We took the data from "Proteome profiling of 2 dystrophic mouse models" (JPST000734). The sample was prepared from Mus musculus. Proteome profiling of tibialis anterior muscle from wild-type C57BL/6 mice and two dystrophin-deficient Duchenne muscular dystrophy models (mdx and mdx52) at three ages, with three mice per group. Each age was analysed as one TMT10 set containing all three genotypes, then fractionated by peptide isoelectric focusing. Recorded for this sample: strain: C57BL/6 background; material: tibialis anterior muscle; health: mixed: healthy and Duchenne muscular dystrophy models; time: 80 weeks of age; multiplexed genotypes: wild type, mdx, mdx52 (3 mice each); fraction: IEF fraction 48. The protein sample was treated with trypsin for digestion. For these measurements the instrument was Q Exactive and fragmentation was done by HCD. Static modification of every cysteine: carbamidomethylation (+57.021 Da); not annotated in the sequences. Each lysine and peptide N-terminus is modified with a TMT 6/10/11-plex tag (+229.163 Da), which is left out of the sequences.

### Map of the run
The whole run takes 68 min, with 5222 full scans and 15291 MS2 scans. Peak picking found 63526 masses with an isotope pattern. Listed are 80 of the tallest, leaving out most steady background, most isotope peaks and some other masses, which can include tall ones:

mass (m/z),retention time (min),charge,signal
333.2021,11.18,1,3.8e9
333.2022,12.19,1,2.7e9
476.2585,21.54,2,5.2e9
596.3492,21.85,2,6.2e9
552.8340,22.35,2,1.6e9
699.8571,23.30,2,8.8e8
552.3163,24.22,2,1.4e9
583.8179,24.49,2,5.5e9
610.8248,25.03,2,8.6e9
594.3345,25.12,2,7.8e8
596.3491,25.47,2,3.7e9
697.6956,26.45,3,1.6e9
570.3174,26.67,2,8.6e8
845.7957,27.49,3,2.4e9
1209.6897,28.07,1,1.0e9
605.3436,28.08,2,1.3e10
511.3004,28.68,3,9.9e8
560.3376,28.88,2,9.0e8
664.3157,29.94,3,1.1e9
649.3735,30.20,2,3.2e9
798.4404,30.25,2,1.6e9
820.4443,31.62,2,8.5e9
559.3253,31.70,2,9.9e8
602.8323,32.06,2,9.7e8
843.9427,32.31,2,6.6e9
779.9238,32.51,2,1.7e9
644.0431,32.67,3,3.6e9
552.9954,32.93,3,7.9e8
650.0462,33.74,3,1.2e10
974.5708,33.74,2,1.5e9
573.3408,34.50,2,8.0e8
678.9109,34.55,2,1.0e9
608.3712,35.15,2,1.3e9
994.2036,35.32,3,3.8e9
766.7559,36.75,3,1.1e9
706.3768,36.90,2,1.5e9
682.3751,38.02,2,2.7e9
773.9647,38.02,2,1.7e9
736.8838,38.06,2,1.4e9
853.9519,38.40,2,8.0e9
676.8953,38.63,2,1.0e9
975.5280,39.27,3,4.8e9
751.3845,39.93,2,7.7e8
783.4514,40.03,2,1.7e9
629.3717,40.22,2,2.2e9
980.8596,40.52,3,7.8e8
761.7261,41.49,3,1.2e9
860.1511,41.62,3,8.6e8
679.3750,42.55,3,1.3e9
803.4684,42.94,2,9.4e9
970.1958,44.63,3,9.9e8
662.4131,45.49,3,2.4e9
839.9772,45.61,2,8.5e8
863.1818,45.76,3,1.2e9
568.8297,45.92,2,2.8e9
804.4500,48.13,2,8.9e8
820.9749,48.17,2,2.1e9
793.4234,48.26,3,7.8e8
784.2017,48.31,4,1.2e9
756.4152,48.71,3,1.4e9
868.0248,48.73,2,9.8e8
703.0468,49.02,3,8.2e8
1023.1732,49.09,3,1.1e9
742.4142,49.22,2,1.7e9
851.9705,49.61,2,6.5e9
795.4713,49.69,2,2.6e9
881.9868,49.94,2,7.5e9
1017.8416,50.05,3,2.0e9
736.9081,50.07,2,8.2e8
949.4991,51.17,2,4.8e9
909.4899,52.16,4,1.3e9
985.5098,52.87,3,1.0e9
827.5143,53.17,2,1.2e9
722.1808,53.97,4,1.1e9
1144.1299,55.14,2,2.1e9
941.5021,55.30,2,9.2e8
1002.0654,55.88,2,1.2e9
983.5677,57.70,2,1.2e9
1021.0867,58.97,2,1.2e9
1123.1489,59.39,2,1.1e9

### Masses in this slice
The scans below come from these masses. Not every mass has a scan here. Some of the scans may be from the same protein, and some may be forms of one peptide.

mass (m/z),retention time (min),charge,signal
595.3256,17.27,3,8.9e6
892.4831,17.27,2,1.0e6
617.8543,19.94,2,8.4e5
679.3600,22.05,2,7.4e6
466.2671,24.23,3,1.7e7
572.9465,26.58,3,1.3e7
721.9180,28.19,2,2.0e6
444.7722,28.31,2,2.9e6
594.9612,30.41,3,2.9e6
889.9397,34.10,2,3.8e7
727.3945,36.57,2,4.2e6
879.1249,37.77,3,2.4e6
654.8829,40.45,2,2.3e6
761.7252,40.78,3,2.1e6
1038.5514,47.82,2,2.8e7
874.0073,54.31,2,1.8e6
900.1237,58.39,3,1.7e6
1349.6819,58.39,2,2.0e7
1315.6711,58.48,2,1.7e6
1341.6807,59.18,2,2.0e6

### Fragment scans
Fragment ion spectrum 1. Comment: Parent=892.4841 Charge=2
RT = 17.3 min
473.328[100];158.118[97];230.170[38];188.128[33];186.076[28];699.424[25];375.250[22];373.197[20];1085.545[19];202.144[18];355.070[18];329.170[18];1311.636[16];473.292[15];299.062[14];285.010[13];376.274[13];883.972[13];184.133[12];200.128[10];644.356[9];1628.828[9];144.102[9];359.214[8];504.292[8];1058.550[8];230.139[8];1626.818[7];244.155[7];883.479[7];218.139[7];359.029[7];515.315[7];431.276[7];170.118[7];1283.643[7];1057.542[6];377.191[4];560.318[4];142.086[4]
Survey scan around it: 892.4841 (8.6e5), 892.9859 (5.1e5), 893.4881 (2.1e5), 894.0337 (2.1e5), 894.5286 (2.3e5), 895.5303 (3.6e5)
Interpretation: EREPGSAEPEPK
Posterior probability: 99%
Lower-ranked matches: none
Fragment assignments: whole tag 230.170, b(1) 359.214, y(1) 376.274, y(2) 473.328, b(2) 515.315, b(3) 644.356, y(4) 699.424, prec-H2O 2+ 883.479, prec-NH3 2+ 883.972, a(8) 1057.542, a(8) M+1 1058.550, b(8) 1085.545, a(10) 1283.643, b(10) 1311.636

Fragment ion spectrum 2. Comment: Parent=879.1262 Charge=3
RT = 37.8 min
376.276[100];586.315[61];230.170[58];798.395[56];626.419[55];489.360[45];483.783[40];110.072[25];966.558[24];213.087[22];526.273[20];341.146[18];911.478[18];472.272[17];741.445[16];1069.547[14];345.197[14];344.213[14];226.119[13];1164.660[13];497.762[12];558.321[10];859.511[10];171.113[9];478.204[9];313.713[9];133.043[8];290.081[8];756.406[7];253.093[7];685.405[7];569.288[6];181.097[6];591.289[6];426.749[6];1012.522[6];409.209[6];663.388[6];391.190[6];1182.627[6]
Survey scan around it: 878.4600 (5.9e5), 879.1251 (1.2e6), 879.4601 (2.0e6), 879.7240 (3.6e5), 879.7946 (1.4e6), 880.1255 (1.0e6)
Interpretation: NQNPDLTGLCEPTPQDHIK
Posterior probability: 99%
Lower-ranked matches: none
Fragment assignments: H immonium 110.072, C(cam) immonium 133.043, internal-GL 171.113, internal-PD 213.087, internal-PQ 226.119, whole tag 230.170, internal-DH 253.093, internal-CE 290.081, y(3) 2+ 313.713, internal-PQD 341.146, b(1) 344.213, y(1) 376.276, b(2) 472.272, internal-PQDH 478.204, y(6) 2+ 483.783, y(2) 489.360, a(3) 558.321, b(3)-NH3 569.288, b(3) 586.315, internal-PQDHI 591.289, y(3) 626.419, y(4) 741.445, b(5) 798.395, b(6) 911.478, y(6) 966.558, b(7) 1012.522, b(8) 1069.547, y(8) 1164.660, b(9) 1182.627

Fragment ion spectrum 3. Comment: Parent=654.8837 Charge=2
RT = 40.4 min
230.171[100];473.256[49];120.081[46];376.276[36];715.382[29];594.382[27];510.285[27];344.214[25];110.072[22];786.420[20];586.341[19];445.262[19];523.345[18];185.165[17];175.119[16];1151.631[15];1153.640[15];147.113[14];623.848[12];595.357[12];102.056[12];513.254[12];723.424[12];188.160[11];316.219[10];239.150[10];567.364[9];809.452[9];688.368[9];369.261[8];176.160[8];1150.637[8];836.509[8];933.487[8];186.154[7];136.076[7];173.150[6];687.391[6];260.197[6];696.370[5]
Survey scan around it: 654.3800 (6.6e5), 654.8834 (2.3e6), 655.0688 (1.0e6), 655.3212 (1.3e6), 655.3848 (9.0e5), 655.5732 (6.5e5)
Interpretation: NELEAFK
Posterior probability: 99%
Lower-ranked matches: none
Fragment assignments: E immonium 102.056, F immonium 120.081, whole tag 230.171, a(1) 316.219, b(1) 344.214, y(1) 376.276, a(2) 445.262, b(2) 473.256, y(2) 523.345, b(3) 586.341, y(3) 594.382, a(4) 687.391, b(4) 715.382, y(4) 723.424, b(5) 786.420, y(5) 836.509, b(6) 933.487

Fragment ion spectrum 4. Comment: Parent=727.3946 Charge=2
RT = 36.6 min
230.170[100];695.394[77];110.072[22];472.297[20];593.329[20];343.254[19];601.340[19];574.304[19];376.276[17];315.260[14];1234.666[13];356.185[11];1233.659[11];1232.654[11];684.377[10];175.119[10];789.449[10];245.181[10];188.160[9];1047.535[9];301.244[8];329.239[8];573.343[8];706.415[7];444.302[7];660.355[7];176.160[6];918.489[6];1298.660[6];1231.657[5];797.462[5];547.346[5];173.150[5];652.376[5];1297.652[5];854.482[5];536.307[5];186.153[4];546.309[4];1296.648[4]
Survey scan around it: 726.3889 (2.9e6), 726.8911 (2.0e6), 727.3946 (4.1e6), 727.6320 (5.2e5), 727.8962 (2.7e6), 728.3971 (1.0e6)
Interpretation: LEEM(ox)LGCK
Posterior probability: 99%
Lower-ranked matches: none
Fragment assignments: whole tag 230.170, a(1) 315.260, b(1) 343.254, y(1) 376.276, a(2) 444.302, b(2) 472.297, y(2) 536.307, a(3) 573.343, y(3) 593.329, b(3) 601.340, b(4)-CH4SO 684.377, prec-CH4SO 2+ 695.394, y(4) 706.415, y(5)-CH4SO 789.449, b(5)-CH4SO 797.462, b(6)-CH4SO 854.482, b(6) 918.489, y(7)-CH4SO 1047.535

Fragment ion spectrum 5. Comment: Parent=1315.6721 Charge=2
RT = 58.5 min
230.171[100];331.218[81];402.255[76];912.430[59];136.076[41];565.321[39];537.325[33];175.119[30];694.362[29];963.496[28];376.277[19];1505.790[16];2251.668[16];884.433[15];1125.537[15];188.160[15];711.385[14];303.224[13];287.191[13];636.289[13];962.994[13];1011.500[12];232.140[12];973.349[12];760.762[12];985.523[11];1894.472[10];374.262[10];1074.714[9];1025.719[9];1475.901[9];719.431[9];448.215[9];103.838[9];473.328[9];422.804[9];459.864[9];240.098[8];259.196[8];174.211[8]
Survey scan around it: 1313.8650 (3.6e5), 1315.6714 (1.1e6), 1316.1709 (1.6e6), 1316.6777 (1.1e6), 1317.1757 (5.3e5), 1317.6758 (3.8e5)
Interpretation: TAYEW(diox)VNPAAYGLVVVTSSEGR
Posterior probability: 90%
Lower-ranked matches: none
Fragment assignments: Y immonium 136.076, y(1) 175.119, whole tag 230.171, y(2) 232.140, a(1) 303.224, b(1) 331.218, a(2) 374.262, b(2) 402.255, y(4) 448.215, a(3) 537.325, b(3) 565.321, y(6) 636.289, b(4) 694.362, a(5) 884.433, b(5) 912.430, b(6) 1011.500, b(7) 1125.537, y(15) 1505.790

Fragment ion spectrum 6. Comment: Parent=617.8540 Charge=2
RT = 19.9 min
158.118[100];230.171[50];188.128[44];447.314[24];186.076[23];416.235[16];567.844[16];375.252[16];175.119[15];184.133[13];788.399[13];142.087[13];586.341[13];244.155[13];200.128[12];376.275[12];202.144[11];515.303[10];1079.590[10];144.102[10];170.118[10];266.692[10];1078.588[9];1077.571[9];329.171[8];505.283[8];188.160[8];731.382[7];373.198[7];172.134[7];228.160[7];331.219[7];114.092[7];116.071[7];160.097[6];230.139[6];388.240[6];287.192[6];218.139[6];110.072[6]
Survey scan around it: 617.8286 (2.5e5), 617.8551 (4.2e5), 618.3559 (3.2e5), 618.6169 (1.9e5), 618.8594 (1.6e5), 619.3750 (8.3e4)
Interpretation: GEVASDAK
Posterior probability: 99%
Lower-ranked matches: none
Fragment assignments: whole tag 230.171, b(1) 287.192, y(1) 376.275, a(2) 388.240, b(2) 416.235, y(2) 447.314, b(3) 515.303, b(4) 586.341, b(6) 788.399

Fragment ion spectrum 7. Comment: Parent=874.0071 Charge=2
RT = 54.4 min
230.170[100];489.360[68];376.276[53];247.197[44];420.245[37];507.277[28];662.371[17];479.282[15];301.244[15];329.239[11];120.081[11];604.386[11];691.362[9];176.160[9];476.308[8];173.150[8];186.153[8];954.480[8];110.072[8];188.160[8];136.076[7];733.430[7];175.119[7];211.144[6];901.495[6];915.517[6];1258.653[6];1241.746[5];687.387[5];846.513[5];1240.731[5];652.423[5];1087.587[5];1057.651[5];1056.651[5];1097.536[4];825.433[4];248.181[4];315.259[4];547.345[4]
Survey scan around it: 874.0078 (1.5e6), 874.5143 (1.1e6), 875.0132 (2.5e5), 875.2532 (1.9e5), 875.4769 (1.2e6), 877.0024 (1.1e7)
Interpretation: W(kyn)SPSPLIEDLK
Posterior probability: 90%
Lower-ranked matches: none
Fragment assignments: internal-PL 211.144, whole tag 230.170, y(1) 376.276, b(1) 420.245, a(2) 479.282, y(2) 489.360, b(2) 507.277, y(3) 604.386, b(4) 691.362, y(4) 733.430, y(5) 846.513, b(6) 901.495, y(7) 1056.651, y(7) M+1 1057.651, y(9) 1240.731, b(9) 1258.653

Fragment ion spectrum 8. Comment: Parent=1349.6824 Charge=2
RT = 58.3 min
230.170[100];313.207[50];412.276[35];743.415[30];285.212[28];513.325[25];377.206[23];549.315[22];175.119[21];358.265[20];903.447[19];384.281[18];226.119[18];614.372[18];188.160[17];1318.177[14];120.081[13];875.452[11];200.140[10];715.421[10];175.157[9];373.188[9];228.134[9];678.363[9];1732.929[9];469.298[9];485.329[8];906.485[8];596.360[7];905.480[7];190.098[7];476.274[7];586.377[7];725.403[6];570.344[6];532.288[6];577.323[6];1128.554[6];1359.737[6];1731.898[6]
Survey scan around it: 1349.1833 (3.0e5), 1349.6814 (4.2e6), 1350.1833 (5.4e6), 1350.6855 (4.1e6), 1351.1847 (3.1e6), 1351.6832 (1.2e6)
Interpretation: M(ox)VTTECPQFVQNINIENLFR
Posterior probability: 90%
Lower-ranked matches: none
Fragment assignments: F immonium 120.081, y(1) 175.119, whole tag 230.170, b(1) 377.206, b(2)-CH4SO 412.276, b(2) 476.274, b(3)-CH4SO 513.325, y(4)-NH3 532.288, y(4) 549.315, b(3) 577.323, b(4)-CH4SO 614.372, b(4) 678.363, b(5)-CH4SO 743.415, b(6)-CH4SO 903.447, y(7) 905.480, y(7) M+1 906.485, b(8)-CH4SO 1128.554, y(11) 1359.737

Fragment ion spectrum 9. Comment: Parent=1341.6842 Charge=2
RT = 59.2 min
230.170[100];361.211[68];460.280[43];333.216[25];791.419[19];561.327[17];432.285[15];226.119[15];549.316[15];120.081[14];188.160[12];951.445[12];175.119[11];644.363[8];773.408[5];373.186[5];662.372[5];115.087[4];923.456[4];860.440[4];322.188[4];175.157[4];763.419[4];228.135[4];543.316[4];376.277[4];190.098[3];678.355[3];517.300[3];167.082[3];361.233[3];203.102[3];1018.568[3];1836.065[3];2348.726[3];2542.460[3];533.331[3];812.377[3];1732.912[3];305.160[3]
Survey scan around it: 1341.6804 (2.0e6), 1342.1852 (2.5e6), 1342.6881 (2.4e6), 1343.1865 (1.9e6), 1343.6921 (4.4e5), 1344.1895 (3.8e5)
Relative to scan 8, this peptide measures about 16.00 Da lighter. Shared peaks include scan 8's y(1) and y(4). Moved by the same mass: that scan's b(1) to 361.211, b(2) to 460.280, b(3) to 561.327, b(4) to 662.372.
Interpretation: MVTTECPQFVQNINIENLFR
Posterior probability: 99%
Lower-ranked matches: none
Fragment assignments: F immonium 120.081, y(1) 175.119, internal-TT 203.102, internal-PQ 226.119, internal-VQ 228.135, whole tag 230.170, y(2)-NH3 305.160, y(2) 322.188, a(1) 333.216, b(1) 361.211, internal-PQF 373.186, a(2) 432.285, b(2) 460.280, a(3) 533.331, b(3)-H2O 543.316, y(4) 549.316, b(3) 561.327, b(4)-H2O 644.363, b(4) 662.372, y(5) 678.355, a(5) 763.419, b(5)-H2O 773.408, b(5) 791.419, a(6) 923.456, b(6) 951.445, y(8) 1018.568

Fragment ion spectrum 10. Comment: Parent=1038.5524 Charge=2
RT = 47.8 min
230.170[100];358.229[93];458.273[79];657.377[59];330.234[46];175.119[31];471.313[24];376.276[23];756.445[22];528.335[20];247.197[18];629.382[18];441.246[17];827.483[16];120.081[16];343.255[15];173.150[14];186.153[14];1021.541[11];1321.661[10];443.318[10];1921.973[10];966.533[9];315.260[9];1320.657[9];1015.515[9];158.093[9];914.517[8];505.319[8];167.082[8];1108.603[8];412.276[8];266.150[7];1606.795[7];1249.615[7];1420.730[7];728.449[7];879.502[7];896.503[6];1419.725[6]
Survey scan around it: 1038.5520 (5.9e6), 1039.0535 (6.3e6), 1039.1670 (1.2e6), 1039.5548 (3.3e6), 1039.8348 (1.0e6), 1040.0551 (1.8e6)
Interpretation: QLGEVASFGGSNIEPSVR
Posterior probability: 99%
Lower-ranked matches: none
Fragment assignments: F immonium 120.081, y(1)-NH3 158.093, y(1) 175.119, whole tag 230.170, a(1) 330.234, b(1) 358.229, y(4)-NH3 441.246, a(2) 443.318, y(4) 458.273, b(2) 471.313, b(3) 528.335, a(4) 629.382, b(4) 657.377, a(5) 728.449, b(5) 756.445, b(6) 827.483, b(7)-H2O 896.503, b(7) 914.517, y(10) 1015.515, y(12) 1249.615, y(13) 1320.657, y(13) M+1 1321.661, y(14) 1419.725, y(14) M+1 1420.730

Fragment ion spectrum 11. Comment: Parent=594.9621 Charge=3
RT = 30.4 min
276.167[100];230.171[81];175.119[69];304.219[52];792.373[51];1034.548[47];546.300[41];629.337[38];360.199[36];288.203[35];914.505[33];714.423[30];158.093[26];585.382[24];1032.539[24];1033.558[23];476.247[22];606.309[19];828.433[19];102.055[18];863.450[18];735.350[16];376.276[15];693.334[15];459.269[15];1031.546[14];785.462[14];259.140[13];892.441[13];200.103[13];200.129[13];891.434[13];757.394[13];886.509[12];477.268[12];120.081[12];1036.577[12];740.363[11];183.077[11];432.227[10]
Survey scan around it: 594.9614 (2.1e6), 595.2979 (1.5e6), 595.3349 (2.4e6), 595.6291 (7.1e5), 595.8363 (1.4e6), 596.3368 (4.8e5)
Interpretation: GW(kyn)EEGVAQM(ox)SVGQR
Posterior probability: 90%
Lower-ranked matches: none
Fragment assignments: E immonium 102.055, y(1)-NH3 158.093, y(1) 175.119, whole tag 230.171, y(3) 360.199, y(4) 459.269, b(2) 477.268, y(5) 546.300, b(3) 606.309, y(6)-CH4SO 629.337, y(6) 693.334, b(4) 735.350, y(7)-CH4SO 757.394, b(5) 792.373, y(8)-CH4SO 828.433, a(6) 863.450, b(6) 891.434, b(6) M+1 892.441

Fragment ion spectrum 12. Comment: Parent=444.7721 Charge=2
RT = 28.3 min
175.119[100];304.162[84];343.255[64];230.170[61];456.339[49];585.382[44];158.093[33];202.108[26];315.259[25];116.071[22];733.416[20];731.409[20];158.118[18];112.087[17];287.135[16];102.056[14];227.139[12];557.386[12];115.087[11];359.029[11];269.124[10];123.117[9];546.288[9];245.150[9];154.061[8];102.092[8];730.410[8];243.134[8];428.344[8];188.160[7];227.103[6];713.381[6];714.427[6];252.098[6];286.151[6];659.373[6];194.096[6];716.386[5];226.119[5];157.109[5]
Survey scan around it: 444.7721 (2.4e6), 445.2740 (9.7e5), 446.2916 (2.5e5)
Interpretation: IIGNSVG
Posterior probability: 85%
Lower-ranked matches: none
Fragment assignments: whole tag 230.170, a(1) 315.259, b(1) 343.255, a(2) 428.344, b(2) 456.339, y(6) 546.288, b(5) 714.427

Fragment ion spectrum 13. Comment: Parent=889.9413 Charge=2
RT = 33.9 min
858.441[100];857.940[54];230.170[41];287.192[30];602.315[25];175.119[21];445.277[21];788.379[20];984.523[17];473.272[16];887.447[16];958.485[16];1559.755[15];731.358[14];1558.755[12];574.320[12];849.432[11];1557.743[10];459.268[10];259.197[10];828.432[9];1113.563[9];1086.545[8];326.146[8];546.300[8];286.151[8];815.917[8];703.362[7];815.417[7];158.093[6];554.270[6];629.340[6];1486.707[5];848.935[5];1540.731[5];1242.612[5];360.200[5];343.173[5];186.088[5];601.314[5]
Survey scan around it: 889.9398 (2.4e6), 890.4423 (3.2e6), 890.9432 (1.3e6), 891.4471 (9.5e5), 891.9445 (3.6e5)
Compared with scan 11, the neutral mass is about 4.00 Da lighter. Shared peaks include scan 11's y(1), y(3), y(4) and y(5). Shifted by that mass: scan 11's b(2) to 473.272, b(3) to 602.315, b(4) to 731.358, b(5) to 788.379, b(6) to 887.447.
Interpretation: GWEEGVAQM(ox)SVGQR
Posterior probability: 99%
Lower-ranked matches: none
Fragment assignments: y(1)-NH3 158.093, y(1) 175.119, internal-GQ 186.088, whole tag 230.170, a(1) 259.197, y(2)-NH3 286.151, b(1) 287.192, y(3)-NH3 343.173, y(3) 360.200, a(2) 445.277, y(4) 459.268, b(2) 473.272, y(5) 546.300, a(3) 574.320, b(3) 602.315, y(6)-CH4SO 629.340, a(4) 703.362, b(4) 731.358, b(5) 788.379, y(8)-CH4SO 828.432, prec-CH4SO 2+ 857.940, prec-CH4SO 2+ M+1 858.441, b(6) 887.447, b(7) 958.485, y(10)-CH4SO 984.523, b(8) 1086.545, y(11)-CH4SO 1113.563, y(12)-CH4SO 1242.612

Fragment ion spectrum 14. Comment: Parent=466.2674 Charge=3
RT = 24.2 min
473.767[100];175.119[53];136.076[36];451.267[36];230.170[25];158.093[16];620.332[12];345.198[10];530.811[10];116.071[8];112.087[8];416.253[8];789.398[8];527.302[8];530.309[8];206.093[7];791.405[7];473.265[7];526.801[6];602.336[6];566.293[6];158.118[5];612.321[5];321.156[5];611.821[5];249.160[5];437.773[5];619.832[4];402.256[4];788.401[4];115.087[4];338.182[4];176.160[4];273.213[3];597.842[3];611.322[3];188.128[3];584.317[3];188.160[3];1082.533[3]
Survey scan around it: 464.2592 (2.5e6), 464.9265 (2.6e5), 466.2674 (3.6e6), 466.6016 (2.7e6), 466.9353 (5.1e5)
Interpretation: DKEDLYR
Posterior probability: 99%
Lower-ranked matches: none
Fragment assignments: R-NH3 immonium 112.087, Y immonium 136.076, y(1)-NH3 158.093, y(1) 175.119, whole tag 230.170, y(2)-NH3 321.156, y(2) 338.182, b(1) 345.198, b(3) 2+ 416.253, y(3) 451.267, b(4) 2+ 473.767, y(6) 2+ 526.801, y(6) 2+ M+1 527.302, b(5) 2+ 530.309, b(5) 2+ M+1 530.811, y(4) 566.293, internal-KED 602.336

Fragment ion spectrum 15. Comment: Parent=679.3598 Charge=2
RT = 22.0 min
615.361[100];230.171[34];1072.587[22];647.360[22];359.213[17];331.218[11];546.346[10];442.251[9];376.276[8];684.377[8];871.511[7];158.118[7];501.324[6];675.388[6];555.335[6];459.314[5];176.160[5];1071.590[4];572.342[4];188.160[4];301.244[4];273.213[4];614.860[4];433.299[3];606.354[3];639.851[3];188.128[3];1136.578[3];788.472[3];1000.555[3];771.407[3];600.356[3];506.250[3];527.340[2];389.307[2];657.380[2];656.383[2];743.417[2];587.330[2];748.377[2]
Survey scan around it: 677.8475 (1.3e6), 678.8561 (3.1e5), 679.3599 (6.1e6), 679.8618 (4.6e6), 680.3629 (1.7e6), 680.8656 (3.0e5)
Interpretation: EM(ox)IESM(ox)K
Posterior probability: 90%
Lower-ranked matches: none
Fragment assignments: whole tag 230.171, a(1) 331.218, b(1) 359.213, y(1) 376.276, b(2)-CH4SO 442.251, y(2)-CH4SO 459.314, b(2) 506.250, y(3)-CH4SO 546.346, b(3)-CH4SO 555.335, prec-CH4SO 2+ 647.360, y(4)-CH4SO 675.388, b(4)-CH4SO 684.377, b(4) 748.377, b(5)-CH4SO 771.407, y(5)-CH4SO 788.472

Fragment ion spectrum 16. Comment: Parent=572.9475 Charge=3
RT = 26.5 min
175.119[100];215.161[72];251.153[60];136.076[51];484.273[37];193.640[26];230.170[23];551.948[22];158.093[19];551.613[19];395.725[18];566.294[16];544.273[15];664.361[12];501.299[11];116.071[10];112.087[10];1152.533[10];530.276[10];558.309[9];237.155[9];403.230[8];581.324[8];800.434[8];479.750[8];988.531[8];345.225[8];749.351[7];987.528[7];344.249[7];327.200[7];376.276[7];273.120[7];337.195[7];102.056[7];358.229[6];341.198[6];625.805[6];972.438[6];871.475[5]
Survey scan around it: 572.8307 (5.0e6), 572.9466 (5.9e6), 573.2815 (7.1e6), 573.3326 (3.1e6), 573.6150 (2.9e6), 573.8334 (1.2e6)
Interpretation: RDPM(ox)YNEYLDR
Posterior probability: 99%
Lower-ranked matches: none
Fragment assignments: E immonium 102.056, R-NH3 immonium 112.087, Y immonium 136.076, y(1)-NH3 158.093, y(1) 175.119, b(1) 2+ 193.640, whole tag 230.170, b(2) 2+ 251.153, y(2)-NH3 273.120, y(3) 403.230, b(2)-NH3 484.273, b(2) 501.299, prec-CH4SO 3+ 551.613, prec-CH4SO 3+ M+1 551.948, y(4) 566.294, b(3)-NH3 581.324, y(7) 972.438, y(9)-CH4SO 1152.533

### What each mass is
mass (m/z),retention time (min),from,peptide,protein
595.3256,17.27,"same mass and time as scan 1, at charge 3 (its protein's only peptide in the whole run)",EREPGSAEPEPK,Otud4 (rests on one peptide)
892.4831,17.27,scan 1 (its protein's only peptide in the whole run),EREPGSAEPEPK,Otud4 (rests on one peptide)
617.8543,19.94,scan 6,GEVASDAK,Lgals1
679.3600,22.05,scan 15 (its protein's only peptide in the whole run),EM(ox)IESM(ox)K,Nnt (rests on one peptide)
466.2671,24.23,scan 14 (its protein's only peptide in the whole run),DKEDLYR,Uncharacterized protein (Q3UM69) (rests on one peptide)
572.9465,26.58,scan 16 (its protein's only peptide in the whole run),RDPM(ox)YNEYLDR,Get4 (rests on one peptide)
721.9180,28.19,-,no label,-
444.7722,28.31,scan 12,IIGNSVG,Scn4a (or a close relative)
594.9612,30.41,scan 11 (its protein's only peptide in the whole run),GW(kyn)EEGVAQM(ox)SVGQR,Fkbp1a (rests on one peptide)
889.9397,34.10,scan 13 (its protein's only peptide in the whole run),GWEEGVAQM(ox)SVGQR,Fkbp1a (rests on one peptide)
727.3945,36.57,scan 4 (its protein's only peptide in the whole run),LEEM(ox)LGCK,Gnpat (rests on one peptide)
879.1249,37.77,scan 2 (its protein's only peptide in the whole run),NQNPDLTGLCEPTPQDHIK,Cbl (rests on one peptide)
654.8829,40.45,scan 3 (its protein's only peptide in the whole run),NELEAFK,Cdc37l1 (rests on one peptide)
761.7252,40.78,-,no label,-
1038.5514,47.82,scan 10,QLGEVASFGGSNIEPSVR,Dmd
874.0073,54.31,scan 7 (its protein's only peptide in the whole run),W(kyn)SPSPLIEDLK,Acad12 (rests on one peptide)
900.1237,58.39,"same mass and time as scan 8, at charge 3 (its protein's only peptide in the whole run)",M(ox)VTTECPQFVQNINIENLFR,S100a8 (rests on one peptide)
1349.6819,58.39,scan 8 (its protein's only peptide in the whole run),M(ox)VTTECPQFVQNINIENLFR,S100a8 (rests on one peptide)
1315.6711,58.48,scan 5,TAYEW(diox)VNPAAYGLVVVTSSEGR,Hectd1
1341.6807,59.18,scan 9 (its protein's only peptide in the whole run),MVTTECPQFVQNINIENLFR,S100a8 (rests on one peptide)